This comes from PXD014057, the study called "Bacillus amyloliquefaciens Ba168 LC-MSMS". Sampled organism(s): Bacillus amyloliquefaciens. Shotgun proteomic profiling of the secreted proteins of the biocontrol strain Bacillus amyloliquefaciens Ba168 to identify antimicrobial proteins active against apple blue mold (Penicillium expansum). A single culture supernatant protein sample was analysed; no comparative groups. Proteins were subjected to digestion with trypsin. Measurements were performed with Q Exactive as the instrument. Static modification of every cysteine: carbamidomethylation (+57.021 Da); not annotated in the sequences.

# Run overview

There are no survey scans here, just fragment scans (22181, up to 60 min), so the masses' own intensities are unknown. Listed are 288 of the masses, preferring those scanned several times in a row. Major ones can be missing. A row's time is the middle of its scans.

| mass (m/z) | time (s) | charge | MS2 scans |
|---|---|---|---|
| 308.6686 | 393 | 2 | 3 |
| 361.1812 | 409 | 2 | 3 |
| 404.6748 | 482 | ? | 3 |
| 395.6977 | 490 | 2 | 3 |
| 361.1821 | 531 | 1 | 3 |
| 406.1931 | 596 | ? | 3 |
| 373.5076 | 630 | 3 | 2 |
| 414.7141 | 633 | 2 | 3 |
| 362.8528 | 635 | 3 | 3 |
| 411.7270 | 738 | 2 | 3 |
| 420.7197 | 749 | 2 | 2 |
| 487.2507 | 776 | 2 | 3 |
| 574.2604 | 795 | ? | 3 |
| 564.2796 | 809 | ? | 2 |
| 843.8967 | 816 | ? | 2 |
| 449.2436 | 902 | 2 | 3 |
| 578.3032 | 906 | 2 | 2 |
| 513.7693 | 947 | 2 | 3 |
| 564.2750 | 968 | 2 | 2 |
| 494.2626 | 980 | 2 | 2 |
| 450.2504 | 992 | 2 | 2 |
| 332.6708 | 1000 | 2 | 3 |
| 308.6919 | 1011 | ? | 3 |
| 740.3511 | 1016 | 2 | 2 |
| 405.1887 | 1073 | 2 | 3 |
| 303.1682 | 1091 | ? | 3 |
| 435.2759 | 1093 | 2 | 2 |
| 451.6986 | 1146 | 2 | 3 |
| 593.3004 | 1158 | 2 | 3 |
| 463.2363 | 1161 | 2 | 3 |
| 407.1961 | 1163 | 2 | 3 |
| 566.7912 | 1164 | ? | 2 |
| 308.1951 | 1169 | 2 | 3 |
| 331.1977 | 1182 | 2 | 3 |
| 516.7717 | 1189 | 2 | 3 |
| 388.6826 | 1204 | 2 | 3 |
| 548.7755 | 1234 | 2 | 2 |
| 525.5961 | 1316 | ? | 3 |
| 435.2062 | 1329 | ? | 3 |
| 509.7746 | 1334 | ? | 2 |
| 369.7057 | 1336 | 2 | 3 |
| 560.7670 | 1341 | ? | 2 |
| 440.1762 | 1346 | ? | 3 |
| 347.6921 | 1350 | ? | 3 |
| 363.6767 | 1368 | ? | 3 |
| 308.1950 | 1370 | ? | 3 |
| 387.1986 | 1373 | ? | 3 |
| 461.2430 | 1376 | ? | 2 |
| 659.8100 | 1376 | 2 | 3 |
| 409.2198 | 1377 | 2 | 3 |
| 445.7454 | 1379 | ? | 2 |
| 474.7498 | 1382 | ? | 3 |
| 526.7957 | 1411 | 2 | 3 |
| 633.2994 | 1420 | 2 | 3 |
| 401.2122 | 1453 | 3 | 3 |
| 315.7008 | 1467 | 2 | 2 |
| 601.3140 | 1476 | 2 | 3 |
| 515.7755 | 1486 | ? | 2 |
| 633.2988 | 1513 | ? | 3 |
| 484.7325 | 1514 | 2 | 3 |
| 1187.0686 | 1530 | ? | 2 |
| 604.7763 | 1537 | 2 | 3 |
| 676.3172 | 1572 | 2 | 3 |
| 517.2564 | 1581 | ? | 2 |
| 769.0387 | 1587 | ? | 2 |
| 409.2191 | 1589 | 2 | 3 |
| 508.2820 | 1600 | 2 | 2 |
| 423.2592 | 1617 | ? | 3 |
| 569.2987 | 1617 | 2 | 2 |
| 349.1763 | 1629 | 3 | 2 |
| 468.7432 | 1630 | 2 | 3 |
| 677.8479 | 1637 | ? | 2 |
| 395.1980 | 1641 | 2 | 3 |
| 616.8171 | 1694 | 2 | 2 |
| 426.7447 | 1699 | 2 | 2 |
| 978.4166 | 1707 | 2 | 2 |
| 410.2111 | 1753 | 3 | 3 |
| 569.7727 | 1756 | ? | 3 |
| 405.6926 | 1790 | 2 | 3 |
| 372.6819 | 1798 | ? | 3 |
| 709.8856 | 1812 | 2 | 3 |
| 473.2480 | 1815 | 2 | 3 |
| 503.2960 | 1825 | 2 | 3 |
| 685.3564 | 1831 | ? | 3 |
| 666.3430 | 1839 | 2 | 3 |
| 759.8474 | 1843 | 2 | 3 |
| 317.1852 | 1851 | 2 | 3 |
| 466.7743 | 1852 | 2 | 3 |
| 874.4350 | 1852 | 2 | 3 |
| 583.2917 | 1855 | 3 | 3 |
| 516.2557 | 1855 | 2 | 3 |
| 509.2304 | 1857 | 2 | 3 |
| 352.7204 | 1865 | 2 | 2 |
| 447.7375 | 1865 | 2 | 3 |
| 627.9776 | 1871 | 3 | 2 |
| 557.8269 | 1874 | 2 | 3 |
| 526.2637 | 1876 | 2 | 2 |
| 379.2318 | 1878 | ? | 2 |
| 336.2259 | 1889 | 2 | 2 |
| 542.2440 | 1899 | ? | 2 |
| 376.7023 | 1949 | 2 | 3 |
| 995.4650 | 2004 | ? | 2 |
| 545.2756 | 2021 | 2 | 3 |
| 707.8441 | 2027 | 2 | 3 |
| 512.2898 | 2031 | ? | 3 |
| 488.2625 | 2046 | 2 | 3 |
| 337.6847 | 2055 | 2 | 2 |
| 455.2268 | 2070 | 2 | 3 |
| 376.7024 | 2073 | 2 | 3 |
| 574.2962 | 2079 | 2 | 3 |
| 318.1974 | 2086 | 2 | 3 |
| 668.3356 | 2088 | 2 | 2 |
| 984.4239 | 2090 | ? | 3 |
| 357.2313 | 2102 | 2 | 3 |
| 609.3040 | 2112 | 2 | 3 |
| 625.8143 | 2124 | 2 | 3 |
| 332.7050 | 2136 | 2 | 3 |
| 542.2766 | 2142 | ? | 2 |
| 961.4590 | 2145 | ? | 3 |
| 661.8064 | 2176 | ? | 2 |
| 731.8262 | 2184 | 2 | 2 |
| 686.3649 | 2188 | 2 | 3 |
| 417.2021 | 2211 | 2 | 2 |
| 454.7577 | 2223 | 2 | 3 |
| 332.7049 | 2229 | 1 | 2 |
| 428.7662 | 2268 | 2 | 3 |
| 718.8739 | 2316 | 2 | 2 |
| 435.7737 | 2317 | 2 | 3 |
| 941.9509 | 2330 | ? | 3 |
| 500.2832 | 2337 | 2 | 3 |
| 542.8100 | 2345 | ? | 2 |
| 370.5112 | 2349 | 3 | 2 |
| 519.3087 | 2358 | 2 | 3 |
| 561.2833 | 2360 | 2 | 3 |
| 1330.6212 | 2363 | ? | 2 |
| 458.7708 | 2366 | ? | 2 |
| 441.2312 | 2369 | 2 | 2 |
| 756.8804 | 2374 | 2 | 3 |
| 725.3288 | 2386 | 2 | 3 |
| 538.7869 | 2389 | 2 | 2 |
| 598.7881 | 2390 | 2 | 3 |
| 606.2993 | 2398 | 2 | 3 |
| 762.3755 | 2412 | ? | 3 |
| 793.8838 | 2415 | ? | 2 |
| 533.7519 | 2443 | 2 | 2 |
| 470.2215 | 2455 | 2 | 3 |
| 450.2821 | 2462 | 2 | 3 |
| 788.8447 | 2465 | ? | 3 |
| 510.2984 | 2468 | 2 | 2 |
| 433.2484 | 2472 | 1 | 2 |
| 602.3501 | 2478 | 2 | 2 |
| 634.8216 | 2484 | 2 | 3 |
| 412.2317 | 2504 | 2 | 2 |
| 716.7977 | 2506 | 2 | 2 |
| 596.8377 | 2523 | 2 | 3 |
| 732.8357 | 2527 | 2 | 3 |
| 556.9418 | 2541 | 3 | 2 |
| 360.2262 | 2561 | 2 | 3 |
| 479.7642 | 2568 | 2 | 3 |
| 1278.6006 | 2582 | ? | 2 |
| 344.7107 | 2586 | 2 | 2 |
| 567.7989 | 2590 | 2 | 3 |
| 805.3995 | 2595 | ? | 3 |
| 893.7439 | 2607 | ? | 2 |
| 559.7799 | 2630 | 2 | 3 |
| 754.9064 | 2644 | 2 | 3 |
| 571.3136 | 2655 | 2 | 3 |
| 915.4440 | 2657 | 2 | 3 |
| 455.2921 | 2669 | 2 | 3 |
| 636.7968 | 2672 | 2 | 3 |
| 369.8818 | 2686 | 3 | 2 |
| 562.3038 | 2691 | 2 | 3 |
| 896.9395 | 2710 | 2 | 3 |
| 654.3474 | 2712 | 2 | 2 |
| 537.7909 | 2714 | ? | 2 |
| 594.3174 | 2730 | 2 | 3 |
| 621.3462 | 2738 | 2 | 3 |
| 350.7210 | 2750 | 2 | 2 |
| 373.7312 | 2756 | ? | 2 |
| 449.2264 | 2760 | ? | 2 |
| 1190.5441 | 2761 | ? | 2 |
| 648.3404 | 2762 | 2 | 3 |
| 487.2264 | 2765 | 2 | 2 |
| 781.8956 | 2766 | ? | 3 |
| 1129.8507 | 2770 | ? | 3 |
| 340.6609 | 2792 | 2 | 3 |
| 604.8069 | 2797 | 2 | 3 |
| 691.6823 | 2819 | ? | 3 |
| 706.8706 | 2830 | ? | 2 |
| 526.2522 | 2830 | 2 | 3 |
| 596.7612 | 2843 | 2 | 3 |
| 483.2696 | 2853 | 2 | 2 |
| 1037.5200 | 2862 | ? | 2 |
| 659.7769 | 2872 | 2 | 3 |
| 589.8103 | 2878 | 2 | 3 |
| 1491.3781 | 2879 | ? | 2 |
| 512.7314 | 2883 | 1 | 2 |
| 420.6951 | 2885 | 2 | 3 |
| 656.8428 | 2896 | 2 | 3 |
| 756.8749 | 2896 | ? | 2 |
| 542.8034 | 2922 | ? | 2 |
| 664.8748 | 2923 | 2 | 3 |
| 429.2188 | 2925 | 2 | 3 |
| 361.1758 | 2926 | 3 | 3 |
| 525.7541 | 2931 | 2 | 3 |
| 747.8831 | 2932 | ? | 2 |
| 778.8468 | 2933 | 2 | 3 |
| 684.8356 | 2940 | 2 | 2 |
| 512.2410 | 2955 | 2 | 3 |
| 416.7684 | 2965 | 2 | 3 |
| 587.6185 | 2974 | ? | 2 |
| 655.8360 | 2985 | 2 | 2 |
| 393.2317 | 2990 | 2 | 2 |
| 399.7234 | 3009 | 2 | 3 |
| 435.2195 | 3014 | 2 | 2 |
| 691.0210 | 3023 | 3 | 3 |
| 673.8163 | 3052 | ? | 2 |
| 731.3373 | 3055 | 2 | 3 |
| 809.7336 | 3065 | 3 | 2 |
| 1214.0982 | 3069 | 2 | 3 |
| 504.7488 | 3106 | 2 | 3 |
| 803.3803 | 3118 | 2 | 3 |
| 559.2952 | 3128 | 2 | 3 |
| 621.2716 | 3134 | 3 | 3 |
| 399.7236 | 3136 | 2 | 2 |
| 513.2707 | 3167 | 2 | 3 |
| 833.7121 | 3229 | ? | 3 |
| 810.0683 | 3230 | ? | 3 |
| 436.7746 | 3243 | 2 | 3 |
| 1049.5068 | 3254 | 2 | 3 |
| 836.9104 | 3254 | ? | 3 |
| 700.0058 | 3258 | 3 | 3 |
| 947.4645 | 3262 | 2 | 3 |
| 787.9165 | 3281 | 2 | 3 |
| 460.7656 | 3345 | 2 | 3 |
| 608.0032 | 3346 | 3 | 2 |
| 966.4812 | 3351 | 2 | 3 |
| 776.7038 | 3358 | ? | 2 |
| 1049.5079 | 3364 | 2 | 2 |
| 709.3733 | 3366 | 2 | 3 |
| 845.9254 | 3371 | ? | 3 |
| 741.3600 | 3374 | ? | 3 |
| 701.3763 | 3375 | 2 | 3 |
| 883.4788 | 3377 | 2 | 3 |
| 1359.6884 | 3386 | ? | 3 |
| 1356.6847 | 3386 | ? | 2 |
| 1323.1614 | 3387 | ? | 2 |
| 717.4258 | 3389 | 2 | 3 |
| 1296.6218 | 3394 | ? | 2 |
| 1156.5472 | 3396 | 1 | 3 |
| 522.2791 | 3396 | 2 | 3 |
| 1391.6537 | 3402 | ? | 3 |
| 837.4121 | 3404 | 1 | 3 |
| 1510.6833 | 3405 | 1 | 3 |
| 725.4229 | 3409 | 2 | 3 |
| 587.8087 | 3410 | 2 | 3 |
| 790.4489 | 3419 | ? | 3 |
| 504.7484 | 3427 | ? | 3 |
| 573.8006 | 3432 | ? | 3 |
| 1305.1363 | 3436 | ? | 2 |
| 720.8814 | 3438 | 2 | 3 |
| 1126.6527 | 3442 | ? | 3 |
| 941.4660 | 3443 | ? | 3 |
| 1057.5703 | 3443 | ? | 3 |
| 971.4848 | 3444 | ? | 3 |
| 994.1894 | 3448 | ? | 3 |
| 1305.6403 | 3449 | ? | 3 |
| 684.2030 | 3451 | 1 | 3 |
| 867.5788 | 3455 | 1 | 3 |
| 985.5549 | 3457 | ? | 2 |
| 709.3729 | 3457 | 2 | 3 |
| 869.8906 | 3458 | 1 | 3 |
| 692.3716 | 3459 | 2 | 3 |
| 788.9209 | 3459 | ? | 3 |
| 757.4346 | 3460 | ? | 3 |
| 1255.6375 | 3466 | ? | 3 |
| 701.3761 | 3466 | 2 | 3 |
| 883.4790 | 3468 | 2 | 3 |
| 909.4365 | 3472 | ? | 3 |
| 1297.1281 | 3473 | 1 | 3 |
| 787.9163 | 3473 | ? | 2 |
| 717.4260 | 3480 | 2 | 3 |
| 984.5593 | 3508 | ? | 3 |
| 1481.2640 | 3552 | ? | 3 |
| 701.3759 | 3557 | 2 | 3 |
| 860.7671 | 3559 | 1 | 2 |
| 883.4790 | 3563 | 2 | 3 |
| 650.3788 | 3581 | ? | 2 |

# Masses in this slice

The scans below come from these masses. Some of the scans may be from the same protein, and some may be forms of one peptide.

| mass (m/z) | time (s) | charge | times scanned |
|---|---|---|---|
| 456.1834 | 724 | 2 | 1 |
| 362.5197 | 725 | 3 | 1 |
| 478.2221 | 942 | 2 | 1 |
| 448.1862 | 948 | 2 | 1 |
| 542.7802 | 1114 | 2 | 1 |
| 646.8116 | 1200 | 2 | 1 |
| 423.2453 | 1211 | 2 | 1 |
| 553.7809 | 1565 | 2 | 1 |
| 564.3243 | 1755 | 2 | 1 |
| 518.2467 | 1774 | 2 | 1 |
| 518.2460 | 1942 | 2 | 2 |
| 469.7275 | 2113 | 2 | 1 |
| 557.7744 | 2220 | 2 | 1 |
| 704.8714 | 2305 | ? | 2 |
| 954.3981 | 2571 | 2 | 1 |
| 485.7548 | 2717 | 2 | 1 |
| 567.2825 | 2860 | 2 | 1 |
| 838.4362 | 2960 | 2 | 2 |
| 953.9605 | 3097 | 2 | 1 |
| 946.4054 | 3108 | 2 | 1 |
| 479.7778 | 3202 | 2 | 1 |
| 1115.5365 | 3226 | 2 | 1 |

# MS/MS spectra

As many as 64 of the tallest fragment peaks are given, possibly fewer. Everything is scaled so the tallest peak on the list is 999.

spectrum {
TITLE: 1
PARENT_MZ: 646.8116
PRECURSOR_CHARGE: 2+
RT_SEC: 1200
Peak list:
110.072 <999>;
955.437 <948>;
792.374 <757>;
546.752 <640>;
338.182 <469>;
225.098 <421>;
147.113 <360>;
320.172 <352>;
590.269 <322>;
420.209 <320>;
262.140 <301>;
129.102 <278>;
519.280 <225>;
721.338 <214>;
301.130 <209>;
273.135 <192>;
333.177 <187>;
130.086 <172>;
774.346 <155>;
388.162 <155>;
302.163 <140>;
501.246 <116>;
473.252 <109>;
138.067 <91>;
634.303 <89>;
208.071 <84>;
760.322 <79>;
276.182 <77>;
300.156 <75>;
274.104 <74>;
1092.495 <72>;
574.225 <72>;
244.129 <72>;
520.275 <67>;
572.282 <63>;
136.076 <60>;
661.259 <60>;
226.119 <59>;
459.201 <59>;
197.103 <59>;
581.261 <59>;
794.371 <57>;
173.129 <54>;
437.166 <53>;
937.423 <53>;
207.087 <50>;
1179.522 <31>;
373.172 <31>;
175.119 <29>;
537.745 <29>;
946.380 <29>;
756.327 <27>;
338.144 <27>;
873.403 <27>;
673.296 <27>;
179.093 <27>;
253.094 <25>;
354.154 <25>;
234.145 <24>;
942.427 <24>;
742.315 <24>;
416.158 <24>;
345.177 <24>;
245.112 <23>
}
Peaks accounted for:
  147.113 y1
  262.140 y2
  333.177 y3
  420.209 y4
  519.280 y5
  634.303 y6
  721.338 y7
  792.374 y8
  955.437 y9
  1092.495 y10
  546.752 y10^2+
  1179.522 y11
  590.269 y11^2+
  338.182 b3
  501.246 b4
  572.282 b5
  774.346 b7
  873.403 b8
  129.102 y1-H2O
  130.086 y1-NH3
  244.129 y2-H2O
  245.112 y2-NH3
  937.423 y9-H2O
  537.745 y10-H2O^2+
  581.261 y11-H2O^2+
  320.172 b3-H2O
  756.327 b7-H2O
  942.427 b9-H2O
  173.129 a2
  473.252 a4
  197.103 internal-SH-CO
  207.087 internal-SH-H2O
  225.098 internal-SH
  273.135 internal-HY-CO
  274.104 internal-ASD
  301.130 internal-HY
  373.172 internal-ASDV
  388.162 internal-SHY
  437.166 internal-YASD
  459.201 internal-SHYA
  110.072 imm. H
  136.076 imm. Y
Peptide: ISHYASDVSADK 0.99
From: Alpha-amylase (B0FYX9)

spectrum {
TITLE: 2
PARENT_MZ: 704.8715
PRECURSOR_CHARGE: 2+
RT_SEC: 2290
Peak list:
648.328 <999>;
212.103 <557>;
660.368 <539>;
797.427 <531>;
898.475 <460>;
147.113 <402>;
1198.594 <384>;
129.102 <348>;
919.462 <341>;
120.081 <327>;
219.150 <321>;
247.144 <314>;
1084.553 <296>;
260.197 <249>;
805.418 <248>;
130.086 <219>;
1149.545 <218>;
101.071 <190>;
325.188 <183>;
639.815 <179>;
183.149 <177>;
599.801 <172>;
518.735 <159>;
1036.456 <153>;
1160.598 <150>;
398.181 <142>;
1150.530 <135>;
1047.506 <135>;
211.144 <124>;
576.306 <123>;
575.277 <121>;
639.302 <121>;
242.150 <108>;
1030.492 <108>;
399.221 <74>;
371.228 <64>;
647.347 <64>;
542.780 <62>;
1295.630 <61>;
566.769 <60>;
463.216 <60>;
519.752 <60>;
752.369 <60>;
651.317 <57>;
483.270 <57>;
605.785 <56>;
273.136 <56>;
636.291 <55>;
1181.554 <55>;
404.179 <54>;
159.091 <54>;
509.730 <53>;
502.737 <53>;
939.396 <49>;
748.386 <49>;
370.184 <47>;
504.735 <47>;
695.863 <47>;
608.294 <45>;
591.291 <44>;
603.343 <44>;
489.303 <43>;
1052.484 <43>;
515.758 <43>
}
Peaks accounted for:
  147.113 y1
  260.197 y2
  489.303 y4
  603.343 y5
  660.368 y6
  797.427 y7
  399.221 y7^2+
  898.475 y8
  1084.553 y9
  542.780 y9^2+
  1198.594 y10
  599.801 y10^2+
  648.328 y11^2+
  211.144 b2
  325.188 b3
  1149.545 b10
  575.277 b10^2+
  129.102 y1-H2O
  130.086 y1-NH3
  371.228 y3-NH3
  591.291 y10-NH3^2+
  639.815 y11-NH3^2+
  502.737 b9-NH3^2+
  183.149 a2
  695.863 prec-H2O^2+
  212.103 internal-PN
  242.150 internal-QI
  398.181 internal-PNW
  636.291 internal-PNWTH
  101.071 imm. Q
  159.091 imm. W
Peptide: IPNWTHGNTQIK 0.99
From: Alpha-amylase (B0FYX9)

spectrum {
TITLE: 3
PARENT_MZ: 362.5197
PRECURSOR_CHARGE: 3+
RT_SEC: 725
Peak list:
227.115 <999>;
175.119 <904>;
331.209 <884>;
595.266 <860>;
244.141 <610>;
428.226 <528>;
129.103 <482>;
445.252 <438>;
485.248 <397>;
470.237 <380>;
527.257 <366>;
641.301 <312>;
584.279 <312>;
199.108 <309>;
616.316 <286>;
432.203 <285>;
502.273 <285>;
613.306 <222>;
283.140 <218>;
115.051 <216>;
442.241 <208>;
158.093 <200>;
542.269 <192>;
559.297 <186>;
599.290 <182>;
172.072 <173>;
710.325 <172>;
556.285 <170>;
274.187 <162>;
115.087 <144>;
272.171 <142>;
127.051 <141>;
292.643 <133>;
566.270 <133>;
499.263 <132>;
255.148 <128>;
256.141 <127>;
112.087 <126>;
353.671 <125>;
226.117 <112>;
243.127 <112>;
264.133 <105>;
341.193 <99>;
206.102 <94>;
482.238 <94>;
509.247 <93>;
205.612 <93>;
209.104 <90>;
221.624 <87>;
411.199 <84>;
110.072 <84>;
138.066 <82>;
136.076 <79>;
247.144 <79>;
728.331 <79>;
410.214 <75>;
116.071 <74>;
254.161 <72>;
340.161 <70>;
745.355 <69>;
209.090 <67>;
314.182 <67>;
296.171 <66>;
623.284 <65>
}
Peaks accounted for:
  175.119 y1
  274.187 y2
  331.209 y3
  445.252 y4
  502.273 y5
  559.297 y6
  616.316 y7
  745.355 y8
  244.141 b2
  341.193 b3
  470.237 b4
  527.257 b5
  264.133 b5^2+
  584.279 b6
  292.643 b6^2+
  641.301 b7
  158.093 y1-NH3
  314.182 y3-NH3
  428.226 y4-NH3
  485.248 y5-NH3
  243.127 y5-NH3^2+
  542.269 y6-NH3
  599.290 y7-NH3
  728.331 y8-NH3
  227.115 b2-NH3
  509.247 b5-H2O
  566.270 b6-H2O
  623.284 b7-H2O
  442.241 a4
  499.263 a5
  556.285 a6
  613.306 a7
  115.051 internal-GG
  172.072 internal-GN
  254.161 internal-RP
  112.087 imm. R-NH3
Peptide: SRPEGGGNGVR 0.99
From: Alpha-amylase (B0FYX9)

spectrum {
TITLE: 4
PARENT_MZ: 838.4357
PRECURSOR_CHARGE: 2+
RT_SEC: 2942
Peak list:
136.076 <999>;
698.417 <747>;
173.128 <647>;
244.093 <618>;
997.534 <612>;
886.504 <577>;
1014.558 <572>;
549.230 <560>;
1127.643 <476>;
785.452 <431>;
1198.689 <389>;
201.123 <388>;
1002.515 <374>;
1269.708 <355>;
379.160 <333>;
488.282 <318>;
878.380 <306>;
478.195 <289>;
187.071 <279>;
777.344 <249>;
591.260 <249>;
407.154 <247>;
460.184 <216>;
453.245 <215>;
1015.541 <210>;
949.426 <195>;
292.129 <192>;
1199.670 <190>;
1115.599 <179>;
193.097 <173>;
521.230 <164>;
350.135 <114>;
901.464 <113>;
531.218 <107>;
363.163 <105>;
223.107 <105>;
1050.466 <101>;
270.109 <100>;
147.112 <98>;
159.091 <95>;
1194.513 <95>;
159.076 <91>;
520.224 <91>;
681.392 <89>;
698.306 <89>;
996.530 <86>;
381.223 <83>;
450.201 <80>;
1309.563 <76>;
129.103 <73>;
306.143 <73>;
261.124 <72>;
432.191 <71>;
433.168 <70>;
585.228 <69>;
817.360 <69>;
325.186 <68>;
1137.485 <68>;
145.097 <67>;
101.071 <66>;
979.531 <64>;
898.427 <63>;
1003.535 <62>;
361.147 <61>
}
Peaks accounted for:
  147.112 y1
  488.282 y4
  698.417 y6
  785.452 y7
  886.504 y8
  1014.558 y9
  1127.643 y10
  1198.689 y11
  1269.708 y12
  187.071 b2
  244.093 b3
  407.154 b4
  478.195 b5
  549.230 b6
  129.103 y1-H2O
  681.392 y6-NH3
  997.534 y9-NH3
  460.184 b5-H2O
  531.218 b6-H2O
  159.076 a2
  379.160 a4
  450.201 a5
  292.129 internal-AGY
  306.143 internal-YAA
  325.186 internal-PIN
  363.163 internal-AGYA
  453.245 internal-PINQ
  101.071 imm. Q
  136.076 imm. Y
Peptide: DAGYAAIQTSPINQVK 0.99
From: Alpha-amylase (B0FYX9)

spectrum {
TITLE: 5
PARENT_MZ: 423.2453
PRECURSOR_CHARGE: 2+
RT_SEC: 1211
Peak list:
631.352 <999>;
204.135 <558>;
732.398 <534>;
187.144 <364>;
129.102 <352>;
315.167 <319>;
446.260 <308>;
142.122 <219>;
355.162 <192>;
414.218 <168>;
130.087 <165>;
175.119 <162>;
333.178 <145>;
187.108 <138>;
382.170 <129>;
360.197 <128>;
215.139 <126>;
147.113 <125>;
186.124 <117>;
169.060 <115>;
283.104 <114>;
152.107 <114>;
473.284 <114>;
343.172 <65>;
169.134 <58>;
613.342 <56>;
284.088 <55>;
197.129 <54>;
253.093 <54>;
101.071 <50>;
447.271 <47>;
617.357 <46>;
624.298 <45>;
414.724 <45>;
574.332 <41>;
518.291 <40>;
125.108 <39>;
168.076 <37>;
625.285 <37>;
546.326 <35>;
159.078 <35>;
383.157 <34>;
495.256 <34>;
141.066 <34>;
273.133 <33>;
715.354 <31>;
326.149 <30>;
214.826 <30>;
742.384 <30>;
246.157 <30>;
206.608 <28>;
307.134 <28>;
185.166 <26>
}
Peaks accounted for:
  175.119 y1
  246.157 y2
  360.197 y3
  473.284 y4
  574.332 y5
  631.352 y6
  732.398 y7
  215.139 b2
  343.172 y3-NH3
  613.342 y6-H2O
  197.129 b2-H2O
  187.144 a2
Peptide: LTGTINAR 0.99
From: Alpha-amylase (B0FYX9)

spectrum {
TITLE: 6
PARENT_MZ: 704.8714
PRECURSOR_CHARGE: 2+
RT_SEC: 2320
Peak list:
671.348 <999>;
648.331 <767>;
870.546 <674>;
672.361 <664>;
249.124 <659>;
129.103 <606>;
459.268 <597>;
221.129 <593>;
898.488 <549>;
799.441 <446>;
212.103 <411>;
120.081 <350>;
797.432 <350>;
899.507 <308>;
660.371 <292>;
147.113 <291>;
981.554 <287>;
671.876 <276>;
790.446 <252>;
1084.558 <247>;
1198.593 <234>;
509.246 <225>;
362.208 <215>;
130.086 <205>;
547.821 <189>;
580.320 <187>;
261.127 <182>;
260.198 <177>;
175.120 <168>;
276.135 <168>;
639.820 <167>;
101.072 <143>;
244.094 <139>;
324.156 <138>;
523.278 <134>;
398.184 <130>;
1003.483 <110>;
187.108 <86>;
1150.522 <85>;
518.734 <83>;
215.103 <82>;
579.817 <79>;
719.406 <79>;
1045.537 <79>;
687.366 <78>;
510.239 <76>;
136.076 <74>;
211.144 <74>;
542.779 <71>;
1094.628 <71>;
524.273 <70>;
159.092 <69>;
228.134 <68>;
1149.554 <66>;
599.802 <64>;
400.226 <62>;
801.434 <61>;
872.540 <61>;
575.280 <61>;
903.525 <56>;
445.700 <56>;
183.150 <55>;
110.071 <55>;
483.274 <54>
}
Same precursor as scan 2. Shared peaks include scan 2's y6, y7, y8, y9, y9^2+, y10, y10^2+ and y11^2+.
Peaks accounted for:
  147.113 y1
  260.198 y2
  660.371 y6
  797.432 y7
  898.488 y8
  1084.558 y9
  542.779 y9^2+
  1198.593 y10
  599.802 y10^2+
  648.331 y11^2+
  211.144 b2
  1149.554 b10
  575.280 b10^2+
  129.103 y1-H2O
  130.086 y1-NH3
  639.820 y11-NH3^2+
  1003.483 b9-H2O
  183.150 a2
  398.184 internal-PNW
  101.072 imm. Q
  110.071 imm. H
  159.092 imm. W
Peptide: IPNWTHGNTQIK 0.99
From: Alpha-amylase (B0FYX9)

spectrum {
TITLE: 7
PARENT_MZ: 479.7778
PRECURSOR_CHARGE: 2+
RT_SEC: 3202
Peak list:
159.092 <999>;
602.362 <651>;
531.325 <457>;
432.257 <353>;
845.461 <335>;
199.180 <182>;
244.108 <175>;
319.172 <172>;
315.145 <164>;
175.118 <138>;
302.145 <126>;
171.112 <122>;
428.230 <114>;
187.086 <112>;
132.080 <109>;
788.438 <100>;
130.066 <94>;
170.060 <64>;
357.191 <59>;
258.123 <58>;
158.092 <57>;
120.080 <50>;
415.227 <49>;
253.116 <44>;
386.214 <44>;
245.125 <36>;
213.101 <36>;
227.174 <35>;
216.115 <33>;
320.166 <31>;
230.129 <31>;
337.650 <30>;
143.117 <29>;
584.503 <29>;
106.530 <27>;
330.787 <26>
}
Peaks accounted for:
  175.118 y1
  319.172 y3
  432.257 y4
  531.325 y5
  602.362 y6
  788.438 y7
  845.461 y8
  171.112 b2
  357.191 b3
  428.230 b4
  158.092 y1-NH3
  245.125 y2-NH3
  302.145 y3-NH3
  415.227 y4-NH3
  386.214 y7-NH3^2+
  143.117 a2
  216.115 internal-GW-CO
  230.129 internal-WA-CO
  244.108 internal-GW
  258.123 internal-WA
  315.145 internal-GWA
  159.092 imm. W
Peptide: LGWAVIGSR 0.99
From: Alpha-amylase (B0FYX9)

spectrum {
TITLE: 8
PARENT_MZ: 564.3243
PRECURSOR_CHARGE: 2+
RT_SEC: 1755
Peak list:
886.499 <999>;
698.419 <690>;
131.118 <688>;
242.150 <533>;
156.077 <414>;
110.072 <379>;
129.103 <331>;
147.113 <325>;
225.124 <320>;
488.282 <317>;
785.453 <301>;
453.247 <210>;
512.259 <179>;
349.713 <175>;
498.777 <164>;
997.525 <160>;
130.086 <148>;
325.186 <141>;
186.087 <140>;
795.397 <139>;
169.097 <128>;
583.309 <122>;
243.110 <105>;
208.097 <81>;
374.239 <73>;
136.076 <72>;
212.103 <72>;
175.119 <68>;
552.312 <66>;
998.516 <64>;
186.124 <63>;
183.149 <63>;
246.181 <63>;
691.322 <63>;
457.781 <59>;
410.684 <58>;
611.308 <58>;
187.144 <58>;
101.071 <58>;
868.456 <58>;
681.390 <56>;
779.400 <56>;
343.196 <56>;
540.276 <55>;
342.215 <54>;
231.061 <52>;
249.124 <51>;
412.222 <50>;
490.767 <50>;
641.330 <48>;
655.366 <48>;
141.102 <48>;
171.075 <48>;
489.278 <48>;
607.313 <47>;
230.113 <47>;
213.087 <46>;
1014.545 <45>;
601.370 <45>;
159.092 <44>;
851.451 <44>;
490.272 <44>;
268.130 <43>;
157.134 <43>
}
Relative to scan 4, the neutral mass is about 548.22 Da lighter. The peaks in common include that scan's y1, y4, y6, y7 and y8.
Peaks accounted for:
  147.113 y1
  246.181 y2
  374.239 y3
  488.282 y4
  601.370 y5
  698.419 y6
  349.713 y6^2+
  785.453 y7
  886.499 y8
  242.150 b2
  343.196 b3
  129.103 y1-H2O
  130.086 y1-NH3
  681.390 y6-NH3
  997.525 y9-NH3
  498.777 y9-H2O^2+
  225.124 b2-NH3
  325.186 b3-H2O
  412.222 b4-H2O
  212.103 internal-QT-H2O
  230.113 internal-QT
  243.110 internal-NQ
  453.247 internal-PINQ
  552.312 internal-PINQV
  101.071 imm. Q
Peptide: IQTSPINQVK 0.99
From: Alpha-amylase (B0FYX9)

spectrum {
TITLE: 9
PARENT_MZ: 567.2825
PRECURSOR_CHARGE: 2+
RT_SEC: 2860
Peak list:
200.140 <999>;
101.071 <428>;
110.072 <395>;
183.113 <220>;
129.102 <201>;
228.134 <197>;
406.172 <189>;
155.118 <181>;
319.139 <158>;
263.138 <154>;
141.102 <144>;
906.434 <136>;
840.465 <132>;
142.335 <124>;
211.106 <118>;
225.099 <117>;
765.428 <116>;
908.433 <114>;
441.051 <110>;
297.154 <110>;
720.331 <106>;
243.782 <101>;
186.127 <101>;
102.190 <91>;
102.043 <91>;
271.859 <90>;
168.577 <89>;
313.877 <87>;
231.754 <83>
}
Peaks accounted for:
  319.139 y2
  406.172 y3
  720.331 y6
  906.434 y8
  228.134 b2
  211.106 b2-NH3
  297.154 b3-H2O
  200.140 a2
  225.099 internal-SH
  110.072 imm. H
Peptide: NLSVSNISHY 0.85
From: Alpha-amylase (B0FYX9)

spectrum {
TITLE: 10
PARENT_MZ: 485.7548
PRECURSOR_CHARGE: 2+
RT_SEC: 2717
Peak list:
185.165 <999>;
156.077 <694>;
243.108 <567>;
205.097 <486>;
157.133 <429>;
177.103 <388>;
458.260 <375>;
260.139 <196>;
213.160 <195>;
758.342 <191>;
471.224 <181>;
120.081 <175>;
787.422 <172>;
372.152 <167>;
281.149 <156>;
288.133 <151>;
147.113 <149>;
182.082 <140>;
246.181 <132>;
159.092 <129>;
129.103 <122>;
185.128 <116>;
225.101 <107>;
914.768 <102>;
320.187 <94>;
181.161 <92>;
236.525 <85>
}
Peaks accounted for:
  156.077 y1
  243.108 y2
  372.152 y3
  471.224 y4
  758.342 y6
  213.160 b2
  225.101 y2-H2O
  185.165 a2
  260.139 internal-TW-CO
  288.133 internal-TW
  159.092 imm. W
Peptide: LVTWVESH 0.99
From: Alpha-amylase (B0FYX9)

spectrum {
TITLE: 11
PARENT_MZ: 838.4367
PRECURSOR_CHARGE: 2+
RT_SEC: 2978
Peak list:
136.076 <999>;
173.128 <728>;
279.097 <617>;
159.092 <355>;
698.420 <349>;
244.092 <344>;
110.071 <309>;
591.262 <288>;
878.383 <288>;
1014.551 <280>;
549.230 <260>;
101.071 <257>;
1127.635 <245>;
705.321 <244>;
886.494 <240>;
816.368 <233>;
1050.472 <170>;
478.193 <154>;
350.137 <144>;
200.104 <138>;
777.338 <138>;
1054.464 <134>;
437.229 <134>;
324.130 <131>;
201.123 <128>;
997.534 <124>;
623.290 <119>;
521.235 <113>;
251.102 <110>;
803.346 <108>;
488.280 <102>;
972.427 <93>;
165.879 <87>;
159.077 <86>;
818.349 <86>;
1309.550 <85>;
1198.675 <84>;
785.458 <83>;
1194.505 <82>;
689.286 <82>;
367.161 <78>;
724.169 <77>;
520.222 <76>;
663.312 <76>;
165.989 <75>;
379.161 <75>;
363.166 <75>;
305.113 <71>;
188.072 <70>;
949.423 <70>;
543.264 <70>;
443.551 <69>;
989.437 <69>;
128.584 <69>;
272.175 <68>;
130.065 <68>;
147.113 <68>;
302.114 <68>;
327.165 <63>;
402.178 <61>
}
The same precursor as scan 4. The peaks in common include that scan's y1, y4, y6, y7, y8, y9, y10 and y11.
Peaks accounted for:
  147.113 y1
  488.280 y4
  698.420 y6
  785.458 y7
  886.494 y8
  1014.551 y9
  1127.635 y10
  1198.675 y11
  244.092 b3
  478.193 b5
  549.230 b6
  997.534 y9-NH3
  159.077 a2
  521.235 a6
  363.166 internal-AGYA
  101.071 imm. Q
  136.076 imm. Y
Peptide: DAGYAAIQTSPINQVK 0.99
From: Alpha-amylase (B0FYX9)

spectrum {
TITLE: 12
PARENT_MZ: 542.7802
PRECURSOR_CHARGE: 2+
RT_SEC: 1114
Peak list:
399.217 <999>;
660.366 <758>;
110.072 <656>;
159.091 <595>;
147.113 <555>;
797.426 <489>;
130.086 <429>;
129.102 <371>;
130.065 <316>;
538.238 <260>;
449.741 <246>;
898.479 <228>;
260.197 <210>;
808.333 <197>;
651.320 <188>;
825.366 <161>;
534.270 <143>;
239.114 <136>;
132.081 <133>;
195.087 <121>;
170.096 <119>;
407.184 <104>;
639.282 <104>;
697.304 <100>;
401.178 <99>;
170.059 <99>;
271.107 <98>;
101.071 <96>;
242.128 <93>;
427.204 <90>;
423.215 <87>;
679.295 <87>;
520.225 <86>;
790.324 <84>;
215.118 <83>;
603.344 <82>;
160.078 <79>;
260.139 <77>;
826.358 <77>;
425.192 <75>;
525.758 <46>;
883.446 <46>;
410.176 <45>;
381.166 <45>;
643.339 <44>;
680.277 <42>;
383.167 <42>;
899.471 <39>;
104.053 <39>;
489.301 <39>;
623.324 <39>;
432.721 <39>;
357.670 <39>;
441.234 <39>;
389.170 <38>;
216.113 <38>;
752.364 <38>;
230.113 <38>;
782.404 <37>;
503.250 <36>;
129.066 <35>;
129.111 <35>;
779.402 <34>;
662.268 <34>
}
Against scan 6, this peptide measures about 324.18 Da lighter. Shared peaks include that scan's y1, y2, y6, y7 and y8. Shifted by that mass: that scan's b10 to 825.366 (b7 here).
Peaks accounted for:
  147.113 y1
  260.197 y2
  489.301 y4
  603.344 y5
  660.366 y6
  797.426 y7
  399.217 y7^2+
  898.479 y8
  449.741 y8^2+
  425.192 b3
  697.304 b6
  825.366 b7
  129.102 y1-H2O
  130.086 y1-NH3
  643.339 y6-NH3
  407.184 b3-H2O
  679.295 b6-H2O
  680.277 b6-NH3
  808.333 b7-NH3
  260.139 a2
  534.270 prec-NH3^2+
  195.087 internal-HG
  230.113 internal-TQ
  239.114 internal-TH
  401.178 internal-GNTQ
  410.176 internal-THGN
  101.071 imm. Q
  110.072 imm. H
  159.091 imm. W
Peptide: WTHGNTQIK 0.99
From: Alpha-amylase (B0FYX9)

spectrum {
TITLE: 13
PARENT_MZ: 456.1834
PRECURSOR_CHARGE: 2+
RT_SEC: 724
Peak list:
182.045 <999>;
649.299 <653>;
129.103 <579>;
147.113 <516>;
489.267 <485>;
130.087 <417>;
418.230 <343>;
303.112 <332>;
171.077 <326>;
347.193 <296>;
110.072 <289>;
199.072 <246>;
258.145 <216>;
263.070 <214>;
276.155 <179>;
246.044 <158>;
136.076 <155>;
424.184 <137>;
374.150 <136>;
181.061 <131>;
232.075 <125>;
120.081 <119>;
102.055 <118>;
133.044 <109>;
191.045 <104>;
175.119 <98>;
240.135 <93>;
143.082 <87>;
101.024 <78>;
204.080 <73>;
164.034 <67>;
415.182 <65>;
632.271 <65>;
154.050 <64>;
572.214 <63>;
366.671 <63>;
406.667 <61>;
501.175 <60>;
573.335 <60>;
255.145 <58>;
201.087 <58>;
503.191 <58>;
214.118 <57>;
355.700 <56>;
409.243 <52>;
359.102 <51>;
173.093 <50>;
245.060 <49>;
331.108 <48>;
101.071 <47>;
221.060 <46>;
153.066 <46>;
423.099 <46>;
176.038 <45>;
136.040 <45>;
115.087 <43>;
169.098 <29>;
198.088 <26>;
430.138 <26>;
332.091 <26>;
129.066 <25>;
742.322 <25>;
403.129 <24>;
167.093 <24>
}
Peaks accounted for:
  147.113 y1
  276.155 y2
  347.193 y3
  418.230 y4
  489.267 y5
  649.299 y6
  263.070 b2
  423.099 b3
  129.103 y1-H2O
  130.087 y1-NH3
  258.145 y2-H2O
  632.271 y6-NH3
  199.072 b2-CH4SO
  245.060 b2-H2O
  359.102 b3-CH4SO
  430.138 b4-CH4SO
  501.175 b5-CH4SO
  572.214 b6-CH4SO
  424.184 prec-CH4SO^2+
  214.118 internal-AAA
  303.112 internal-CAA
  374.150 internal-CAAA
  102.055 imm. E
  133.044 imm. C(cam)
Peptide: DM(+15.99)CAAAEK 0.99
From: Alpha-amylase (B0FYX9)

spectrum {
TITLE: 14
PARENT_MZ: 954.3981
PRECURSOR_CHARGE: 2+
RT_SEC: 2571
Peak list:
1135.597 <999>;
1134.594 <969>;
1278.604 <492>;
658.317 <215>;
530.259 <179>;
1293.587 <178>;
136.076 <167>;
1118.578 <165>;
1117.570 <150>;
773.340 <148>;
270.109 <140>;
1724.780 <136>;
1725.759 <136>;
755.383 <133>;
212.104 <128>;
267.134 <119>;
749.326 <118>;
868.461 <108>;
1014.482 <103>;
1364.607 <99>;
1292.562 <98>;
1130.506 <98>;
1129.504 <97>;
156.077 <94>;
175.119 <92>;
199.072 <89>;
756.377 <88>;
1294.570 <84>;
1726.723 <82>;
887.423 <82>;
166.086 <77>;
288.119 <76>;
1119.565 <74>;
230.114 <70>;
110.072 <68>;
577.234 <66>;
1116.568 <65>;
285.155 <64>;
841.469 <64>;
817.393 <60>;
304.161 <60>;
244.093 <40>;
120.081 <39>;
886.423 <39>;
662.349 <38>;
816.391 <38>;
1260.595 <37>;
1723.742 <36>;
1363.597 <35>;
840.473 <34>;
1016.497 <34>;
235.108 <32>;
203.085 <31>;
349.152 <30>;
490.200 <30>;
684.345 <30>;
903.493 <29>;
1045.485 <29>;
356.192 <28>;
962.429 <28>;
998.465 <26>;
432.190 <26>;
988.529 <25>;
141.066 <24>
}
Peaks accounted for:
  156.077 y1
  490.200 y4
  577.234 y5
  749.326 y7
  962.429 y9
  288.119 b3
  199.072 b2-H2O
  270.109 b3-H2O
  110.072 imm. H
  136.076 imm. Y
Peptide: DTAYANYM(+15.99)NVTASNYGH 0.80
From: Alpha-amylase (B0FYX9), if the peptide is right

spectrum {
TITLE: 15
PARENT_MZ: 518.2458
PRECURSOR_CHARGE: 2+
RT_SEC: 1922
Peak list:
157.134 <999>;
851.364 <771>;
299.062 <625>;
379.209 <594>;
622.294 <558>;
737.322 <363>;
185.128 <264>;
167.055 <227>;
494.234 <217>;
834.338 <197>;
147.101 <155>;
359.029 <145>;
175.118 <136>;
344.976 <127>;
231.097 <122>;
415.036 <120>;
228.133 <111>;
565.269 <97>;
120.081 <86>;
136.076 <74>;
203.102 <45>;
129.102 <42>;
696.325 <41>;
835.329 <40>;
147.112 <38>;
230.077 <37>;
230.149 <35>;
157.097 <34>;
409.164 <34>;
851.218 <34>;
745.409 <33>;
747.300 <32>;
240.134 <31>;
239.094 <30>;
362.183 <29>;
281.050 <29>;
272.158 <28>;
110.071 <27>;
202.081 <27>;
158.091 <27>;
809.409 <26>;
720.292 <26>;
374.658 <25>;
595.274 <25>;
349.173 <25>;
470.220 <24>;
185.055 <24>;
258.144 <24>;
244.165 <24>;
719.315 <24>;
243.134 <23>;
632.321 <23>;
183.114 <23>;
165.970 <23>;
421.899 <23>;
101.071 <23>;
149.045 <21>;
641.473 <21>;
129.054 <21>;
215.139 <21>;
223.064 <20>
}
Peaks accounted for:
  175.118 y1
  379.209 y3
  494.234 y4
  565.269 y5
  622.294 y6
  737.322 y7
  851.364 y8
  185.128 b2
  158.091 y1-NH3
  362.183 y3-NH3
  719.315 y7-H2O
  720.292 y7-NH3
  834.338 y8-NH3
  157.134 a2
  202.081 internal-ND-CO
  228.133 internal-LN
  230.077 internal-ND
  120.081 imm. F
Peptide: ALNDGADGFR 0.99
From: Alpha-amylase (B0FYX9)

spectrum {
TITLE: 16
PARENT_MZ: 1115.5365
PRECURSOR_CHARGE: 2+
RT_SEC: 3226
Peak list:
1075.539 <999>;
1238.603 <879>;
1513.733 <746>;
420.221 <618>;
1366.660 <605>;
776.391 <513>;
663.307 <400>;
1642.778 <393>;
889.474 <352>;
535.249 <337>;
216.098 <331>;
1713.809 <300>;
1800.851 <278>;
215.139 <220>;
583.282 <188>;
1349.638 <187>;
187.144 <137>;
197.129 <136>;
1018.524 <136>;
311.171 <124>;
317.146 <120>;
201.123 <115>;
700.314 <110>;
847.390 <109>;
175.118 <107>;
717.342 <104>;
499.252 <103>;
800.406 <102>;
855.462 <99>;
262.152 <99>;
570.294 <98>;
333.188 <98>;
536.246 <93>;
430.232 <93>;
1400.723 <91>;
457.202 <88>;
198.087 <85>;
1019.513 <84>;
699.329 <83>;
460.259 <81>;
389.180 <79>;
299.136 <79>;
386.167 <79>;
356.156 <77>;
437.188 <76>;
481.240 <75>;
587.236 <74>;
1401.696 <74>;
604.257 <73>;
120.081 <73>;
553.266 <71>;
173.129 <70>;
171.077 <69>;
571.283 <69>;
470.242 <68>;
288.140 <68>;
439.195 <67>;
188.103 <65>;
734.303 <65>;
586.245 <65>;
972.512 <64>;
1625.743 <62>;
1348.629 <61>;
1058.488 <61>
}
Peaks accounted for:
  175.118 y1
  262.152 y2
  333.188 y3
  420.221 y4
  535.249 y5
  663.307 y6
  776.391 y7
  889.474 y8
  1018.524 y9
  1075.539 y10
  1238.603 y11
  1366.660 y12
  1513.733 y13
  1642.778 y14
  1713.809 y15
  1800.851 y16
  215.139 b2
  430.232 b4
  717.342 b7
  1349.638 y12-NH3
  1625.743 y14-NH3
  197.129 b2-H2O
  311.171 b3-H2O
  499.252 b5-H2O
  570.294 b6-H2O
  699.329 b7-H2O
  700.314 b7-NH3
  847.390 b8-NH3
  187.144 a2
  188.103 internal-TN-CO
  198.087 internal-TN-H2O
  216.098 internal-TN
  299.136 internal-TNT-H2O
  317.146 internal-TNT
  120.081 imm. F
Peptide: ITNTSAEFQYGEILQDSASR 0.99
From: Alpha-amylase (B0FYX9)

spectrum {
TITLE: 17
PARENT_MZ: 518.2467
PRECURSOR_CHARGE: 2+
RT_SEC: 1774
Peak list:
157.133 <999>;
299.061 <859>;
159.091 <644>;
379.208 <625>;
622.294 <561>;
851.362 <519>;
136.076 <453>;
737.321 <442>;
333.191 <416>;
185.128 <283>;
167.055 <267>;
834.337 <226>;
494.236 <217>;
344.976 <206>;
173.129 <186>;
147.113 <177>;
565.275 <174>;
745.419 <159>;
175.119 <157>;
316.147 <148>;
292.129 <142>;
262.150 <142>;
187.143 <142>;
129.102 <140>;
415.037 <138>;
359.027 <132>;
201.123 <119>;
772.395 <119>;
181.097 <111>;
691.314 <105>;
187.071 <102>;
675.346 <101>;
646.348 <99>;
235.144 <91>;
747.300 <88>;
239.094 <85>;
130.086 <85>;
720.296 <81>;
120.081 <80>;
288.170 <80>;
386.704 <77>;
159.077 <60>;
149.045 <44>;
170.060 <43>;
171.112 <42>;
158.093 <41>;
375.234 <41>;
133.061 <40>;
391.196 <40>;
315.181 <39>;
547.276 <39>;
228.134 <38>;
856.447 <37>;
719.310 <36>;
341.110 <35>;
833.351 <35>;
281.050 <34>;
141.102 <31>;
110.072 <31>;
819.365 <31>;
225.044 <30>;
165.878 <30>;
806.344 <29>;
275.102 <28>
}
Same precursor as scan 15, but 2 min earlier. The peaks in common include scan 15's b2, y1, y3, y4, y5, y6, y7 and y8.
Peaks accounted for:
  175.119 y1
  379.208 y3
  494.236 y4
  565.275 y5
  622.294 y6
  737.321 y7
  851.362 y8
  185.128 b2
  158.093 y1-NH3
  719.310 y7-H2O
  720.296 y7-NH3
  833.351 y8-H2O
  834.337 y8-NH3
  157.133 a2
  159.077 internal-AD-CO
  187.071 internal-AD
  228.134 internal-LN
  120.081 imm. F
Peptide: ALNDGADGFR 0.99
From: Alpha-amylase (B0FYX9)

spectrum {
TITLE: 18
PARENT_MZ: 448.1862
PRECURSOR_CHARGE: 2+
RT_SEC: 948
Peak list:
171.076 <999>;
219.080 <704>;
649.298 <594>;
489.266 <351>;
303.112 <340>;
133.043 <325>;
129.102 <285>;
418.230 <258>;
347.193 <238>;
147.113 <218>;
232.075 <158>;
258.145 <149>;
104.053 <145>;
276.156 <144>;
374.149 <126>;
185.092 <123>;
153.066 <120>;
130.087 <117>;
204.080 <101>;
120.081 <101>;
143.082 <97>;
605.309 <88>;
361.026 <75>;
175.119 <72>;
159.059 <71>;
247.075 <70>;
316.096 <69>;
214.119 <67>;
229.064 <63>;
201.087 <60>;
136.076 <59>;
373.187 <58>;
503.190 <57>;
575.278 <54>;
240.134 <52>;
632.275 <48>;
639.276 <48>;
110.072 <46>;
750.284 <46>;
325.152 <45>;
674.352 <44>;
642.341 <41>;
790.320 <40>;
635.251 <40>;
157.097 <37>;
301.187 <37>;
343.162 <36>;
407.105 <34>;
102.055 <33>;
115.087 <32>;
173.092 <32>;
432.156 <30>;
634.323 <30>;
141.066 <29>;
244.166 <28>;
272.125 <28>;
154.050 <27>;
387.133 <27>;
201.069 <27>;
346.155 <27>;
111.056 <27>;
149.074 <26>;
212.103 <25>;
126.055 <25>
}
Relative to scan 13, the neutral mass is about 15.99 Da lighter. Recurring here: scan 13's y1, y2, y3, y4, y5 and y6. Shifted by that mass: that scan's b2 to 247.075, b3 to 407.105.
Peaks accounted for:
  147.113 y1
  276.156 y2
  347.193 y3
  418.230 y4
  489.266 y5
  649.298 y6
  325.152 y6^2+
  247.075 b2
  407.105 b3
  129.102 y1-H2O
  130.087 y1-NH3
  258.145 y2-H2O
  632.275 y6-NH3
  229.064 b2-H2O
  219.080 a2
  115.087 internal-AA-CO
  143.082 internal-AA
  173.092 internal-AE-CO
  201.087 internal-AE
  204.080 internal-CA-CO
  214.119 internal-AAA
  232.075 internal-CA
  272.125 internal-AAE
  303.112 internal-CAA
  343.162 internal-AAAE
  374.149 internal-CAAA
  102.055 imm. E
  104.053 imm. M
  133.043 imm. C(cam)
Peptide: DMCAAAEK 0.99
From: Alpha-amylase (B0FYX9)

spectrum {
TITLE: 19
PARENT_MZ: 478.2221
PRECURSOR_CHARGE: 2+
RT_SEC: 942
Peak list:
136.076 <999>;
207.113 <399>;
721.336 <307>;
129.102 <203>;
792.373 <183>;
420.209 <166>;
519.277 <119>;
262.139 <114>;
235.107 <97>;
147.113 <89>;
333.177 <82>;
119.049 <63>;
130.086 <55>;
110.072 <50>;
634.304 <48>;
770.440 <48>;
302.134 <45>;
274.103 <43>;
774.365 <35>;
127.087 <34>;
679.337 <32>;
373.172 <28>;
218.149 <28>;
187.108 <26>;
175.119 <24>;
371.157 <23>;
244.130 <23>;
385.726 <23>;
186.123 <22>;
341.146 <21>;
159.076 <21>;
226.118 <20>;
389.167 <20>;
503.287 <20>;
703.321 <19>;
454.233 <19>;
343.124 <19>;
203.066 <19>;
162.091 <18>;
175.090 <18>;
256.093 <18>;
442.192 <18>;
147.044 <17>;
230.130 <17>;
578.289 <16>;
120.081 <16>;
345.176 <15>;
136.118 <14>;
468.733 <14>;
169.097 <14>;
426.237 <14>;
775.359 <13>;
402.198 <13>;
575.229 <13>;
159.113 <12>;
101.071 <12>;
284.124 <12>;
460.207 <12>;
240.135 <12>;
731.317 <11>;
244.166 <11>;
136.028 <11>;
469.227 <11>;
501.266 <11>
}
Relative to scan 1, the neutral mass is about 337.18 Da lighter. Shared peaks include scan 1's y1, y2, y3, y4, y5, y6, y7 and y8. Moved by the same mass: scan 1's b5 to 235.107 (b2 here).
Peaks accounted for:
  147.113 y1
  262.139 y2
  333.177 y3
  420.209 y4
  519.277 y5
  634.304 y6
  721.336 y7
  792.373 y8
  235.107 b2
  129.102 y1-H2O
  130.086 y1-NH3
  244.130 y2-H2O
  402.198 y4-H2O
  501.266 y5-H2O
  703.321 y7-H2O
  774.365 y8-H2O
  207.113 a2
  159.076 internal-AS
  159.113 internal-VS-CO
  169.097 internal-VS-H2O
  187.108 internal-VS
  203.066 internal-SD
  256.093 internal-ASD-H2O
  274.103 internal-ASD
  284.124 internal-SDV-H2O
  302.134 internal-SDV
  373.172 internal-ASDV
  389.167 internal-SDVS
  136.076 imm. Y
Peptide: YASDVSADK 0.99
From: Alpha-amylase (B0FYX9)

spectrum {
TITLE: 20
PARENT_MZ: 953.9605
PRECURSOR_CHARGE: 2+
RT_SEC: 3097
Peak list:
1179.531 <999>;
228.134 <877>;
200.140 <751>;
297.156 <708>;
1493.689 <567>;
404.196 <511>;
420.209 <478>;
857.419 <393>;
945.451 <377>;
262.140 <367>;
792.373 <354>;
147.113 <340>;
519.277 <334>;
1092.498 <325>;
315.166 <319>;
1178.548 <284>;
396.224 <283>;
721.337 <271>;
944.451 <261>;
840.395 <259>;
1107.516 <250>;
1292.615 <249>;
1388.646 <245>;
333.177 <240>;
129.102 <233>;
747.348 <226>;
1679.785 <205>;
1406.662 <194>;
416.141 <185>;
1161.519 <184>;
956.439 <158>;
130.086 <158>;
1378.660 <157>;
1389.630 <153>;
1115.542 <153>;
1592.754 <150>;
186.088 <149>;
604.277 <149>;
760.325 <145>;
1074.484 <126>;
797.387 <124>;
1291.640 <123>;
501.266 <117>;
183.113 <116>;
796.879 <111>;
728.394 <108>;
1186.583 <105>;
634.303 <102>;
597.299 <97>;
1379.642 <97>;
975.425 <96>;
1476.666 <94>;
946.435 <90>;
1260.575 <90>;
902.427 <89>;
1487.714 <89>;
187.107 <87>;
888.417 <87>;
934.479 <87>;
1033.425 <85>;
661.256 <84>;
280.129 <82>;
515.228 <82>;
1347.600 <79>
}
Against scan 1, the neutral mass is about 614.30 Da heavier. The peaks in common include that scan's y3, y4, y5, y6, y7, y8, y10 and y11. Moved by the same mass: scan 1's b4 to 1115.542 (b10 here), b5 to 1186.583 (b11 here), b7 to 1388.646 (b13 here), b8 to 1487.714 (b14 here).
Peaks accounted for:
  147.113 y1
  262.140 y2
  333.177 y3
  420.209 y4
  519.277 y5
  634.303 y6
  721.337 y7
  792.373 y8
  1092.498 y10
  1179.531 y11
  1292.615 y12
  1406.662 y13
  1493.689 y14
  747.348 y14^2+
  1592.754 y15
  796.879 y15^2+
  1679.785 y16
  840.395 y16^2+
  228.134 b2
  315.166 b3
  501.266 b5
  728.394 b7
  1115.542 b10
  1186.583 b11
  1388.646 b13
  1487.714 b14
  129.102 y1-H2O
  130.086 y1-NH3
  1074.484 y10-H2O
  1161.519 y11-H2O
  1389.630 y13-NH3
  1476.666 y14-NH3
  297.156 b3-H2O
  396.224 b4-H2O
  597.299 b6-H2O
  934.479 b9-H2O
  200.140 a2
  945.451 prec-NH3^2+
  187.107 internal-SV
  797.387 y15^2+ 13C
Peptide: NLSVSNISHYASDVSADK 0.99
From: Alpha-amylase (B0FYX9)

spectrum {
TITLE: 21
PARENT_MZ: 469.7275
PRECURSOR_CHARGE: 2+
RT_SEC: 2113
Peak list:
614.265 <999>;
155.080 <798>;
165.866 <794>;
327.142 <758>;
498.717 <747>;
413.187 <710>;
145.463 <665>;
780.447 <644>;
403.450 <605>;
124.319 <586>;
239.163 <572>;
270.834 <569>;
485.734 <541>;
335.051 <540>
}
Relative to scan 6, this peptide measures about 470.29 Da lighter. Shifted by that mass, divided by the ion's charge: scan 6's y7 to 327.142 (y3 here), y9 to 614.265 (y5 here), y11^2+ to 413.187 (y7^2+ here).
Peaks accounted for:
  327.142 y3
  614.265 y5
  413.187 y7^2+
Peptide: IPNWTHGN 0.65
From: Alpha-amylase (B0FYX9), if the peptide is right

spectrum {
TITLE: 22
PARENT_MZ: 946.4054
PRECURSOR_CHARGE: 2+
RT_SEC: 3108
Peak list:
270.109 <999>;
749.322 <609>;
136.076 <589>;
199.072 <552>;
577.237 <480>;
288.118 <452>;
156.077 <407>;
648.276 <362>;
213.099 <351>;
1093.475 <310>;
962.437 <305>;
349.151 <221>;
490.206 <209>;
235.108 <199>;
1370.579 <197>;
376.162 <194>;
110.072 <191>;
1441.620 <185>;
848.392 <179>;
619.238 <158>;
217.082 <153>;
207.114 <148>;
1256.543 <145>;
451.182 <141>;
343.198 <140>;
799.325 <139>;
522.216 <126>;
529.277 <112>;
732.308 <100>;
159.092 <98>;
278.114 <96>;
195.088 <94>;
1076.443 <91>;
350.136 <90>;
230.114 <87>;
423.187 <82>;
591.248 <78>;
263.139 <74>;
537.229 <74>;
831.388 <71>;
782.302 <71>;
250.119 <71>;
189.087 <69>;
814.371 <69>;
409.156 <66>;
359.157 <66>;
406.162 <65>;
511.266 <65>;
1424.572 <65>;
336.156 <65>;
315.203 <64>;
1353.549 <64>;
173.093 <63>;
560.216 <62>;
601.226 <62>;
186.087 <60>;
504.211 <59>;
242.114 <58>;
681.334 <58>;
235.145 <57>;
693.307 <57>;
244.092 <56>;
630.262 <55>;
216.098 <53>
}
Peaks accounted for:
  156.077 y1
  213.099 y2
  376.162 y3
  490.206 y4
  577.237 y5
  648.276 y6
  749.322 y7
  848.392 y8
  962.437 y9
  1093.475 y10
  1256.543 y11
  1370.579 y12
  1441.620 y13
  217.082 b2
  288.118 b3
  451.182 b4
  522.216 b5
  799.325 b7
  195.088 y2-H2O
  560.216 y5-NH3
  630.262 y6-H2O
  1076.443 y10-NH3
  1353.549 y12-NH3
  199.072 b2-H2O
  270.109 b3-H2O
  504.211 b5-H2O
  619.238 b6-NH3
  782.302 b7-NH3
  189.087 a2
  423.187 a4
  173.093 internal-TA
  186.087 internal-AN
  207.114 internal-AY-CO
  235.108 internal-AY
  250.119 internal-NY-CO
  278.114 internal-NY
  336.156 internal-TAY
  349.151 internal-YAN
  409.156 internal-NYM
  110.072 imm. H
  136.076 imm. Y
Peptide: DTAYANYMNVTASNYGH 0.90
From: Alpha-amylase (B0FYX9)

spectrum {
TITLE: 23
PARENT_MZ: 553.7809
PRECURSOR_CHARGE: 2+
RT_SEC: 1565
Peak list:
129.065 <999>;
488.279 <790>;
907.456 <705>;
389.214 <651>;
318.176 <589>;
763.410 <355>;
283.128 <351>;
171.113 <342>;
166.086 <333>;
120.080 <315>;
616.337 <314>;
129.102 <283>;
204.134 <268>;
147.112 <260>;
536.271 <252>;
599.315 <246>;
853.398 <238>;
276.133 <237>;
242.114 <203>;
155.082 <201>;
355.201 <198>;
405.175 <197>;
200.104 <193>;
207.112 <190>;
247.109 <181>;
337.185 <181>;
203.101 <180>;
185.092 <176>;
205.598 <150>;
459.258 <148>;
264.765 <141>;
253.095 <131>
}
Peaks accounted for:
  147.112 y1
  204.134 y2
  318.176 y3
  389.214 y4
  488.279 y5
  616.337 y6
  763.410 y7
  907.456 y9
  129.065 b2
  200.104 b3
  129.102 y1-H2O
  599.315 y6-NH3
  171.113 internal-VA
  276.133 internal-FQ
  120.080 imm. F
Peptide: AGAGSFQVANGK 0.99
From: Alpha-amylase (B0FYX9)

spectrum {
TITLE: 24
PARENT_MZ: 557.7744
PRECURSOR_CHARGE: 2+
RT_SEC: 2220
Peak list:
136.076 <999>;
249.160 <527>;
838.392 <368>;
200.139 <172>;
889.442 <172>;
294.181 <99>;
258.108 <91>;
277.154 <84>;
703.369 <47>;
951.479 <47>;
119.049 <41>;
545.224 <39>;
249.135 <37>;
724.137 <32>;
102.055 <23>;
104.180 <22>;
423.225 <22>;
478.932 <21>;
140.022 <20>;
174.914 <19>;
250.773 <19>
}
Peaks accounted for:
  294.181 y2
  423.225 y3
  838.392 y7
  951.479 y8
  277.154 b2
  249.160 a2
  258.108 internal-EQ
  102.055 imm. E
  136.076 imm. Y
Peptide: YLGTEQEFK 0.99
From: Alpha-amylase (B0FYX9)

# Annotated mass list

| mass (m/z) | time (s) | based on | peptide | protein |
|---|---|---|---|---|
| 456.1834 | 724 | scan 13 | DM(+15.99)CAAAEK | Alpha-amylase (B0FYX9) |
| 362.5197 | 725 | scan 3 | SRPEGGGNGVR | Alpha-amylase (B0FYX9) |
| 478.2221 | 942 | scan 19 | YASDVSADK | Alpha-amylase (B0FYX9) |
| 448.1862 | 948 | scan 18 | DMCAAAEK | Alpha-amylase (B0FYX9) |
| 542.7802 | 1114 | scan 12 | WTHGNTQIK | Alpha-amylase (B0FYX9) |
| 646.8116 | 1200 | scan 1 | ISHYASDVSADK | Alpha-amylase (B0FYX9) |
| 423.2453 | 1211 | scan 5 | LTGTINAR | Alpha-amylase (B0FYX9) |
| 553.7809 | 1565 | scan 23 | AGAGSFQVANGK | Alpha-amylase (B0FYX9) |
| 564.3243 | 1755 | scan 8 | IQTSPINQVK | Alpha-amylase (B0FYX9) |
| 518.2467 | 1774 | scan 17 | ALNDGADGFR | Alpha-amylase (B0FYX9) |
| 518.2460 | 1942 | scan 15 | ALNDGADGFR | Alpha-amylase (B0FYX9) |
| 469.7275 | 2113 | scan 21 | IPNWTHGN (uncertain) | Alpha-amylase (B0FYX9), if the peptide is right |
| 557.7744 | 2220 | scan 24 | YLGTEQEFK | Alpha-amylase (B0FYX9) |
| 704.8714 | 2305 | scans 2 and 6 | IPNWTHGNTQIK | Alpha-amylase (B0FYX9) |
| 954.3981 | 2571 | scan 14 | DTAYANYM(+15.99)NVTASNYGH (uncertain) | Alpha-amylase (B0FYX9), if the peptide is right |
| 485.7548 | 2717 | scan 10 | LVTWVESH | Alpha-amylase (B0FYX9) |
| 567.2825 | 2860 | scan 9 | NLSVSNISHY | Alpha-amylase (B0FYX9) |
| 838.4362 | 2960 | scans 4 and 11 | DAGYAAIQTSPINQVK | Alpha-amylase (B0FYX9) |
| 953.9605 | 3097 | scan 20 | NLSVSNISHYASDVSADK | Alpha-amylase (B0FYX9) |
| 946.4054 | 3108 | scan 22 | DTAYANYMNVTASNYGH | Alpha-amylase (B0FYX9) |
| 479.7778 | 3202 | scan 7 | LGWAVIGSR | Alpha-amylase (B0FYX9) |
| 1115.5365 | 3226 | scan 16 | ITNTSAEFQYGEILQDSASR | Alpha-amylase (B0FYX9) |

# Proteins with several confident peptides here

- Scans 1, 2, 3, 4, 5, 6, 7, 8, 9, 10, 11, 12, 13, 15, 16, 17, 18, 19, 20, 22, 23 and 24: 18 peptides of Alpha-amylase (B0FYX9). These scans cover residues 72-87, 114-130, 158-169, 206-215, 238-274, 284-309, 329-337, 346-356 and 439-458 of its 659 residues. Scans 14 and 21 may belong here too.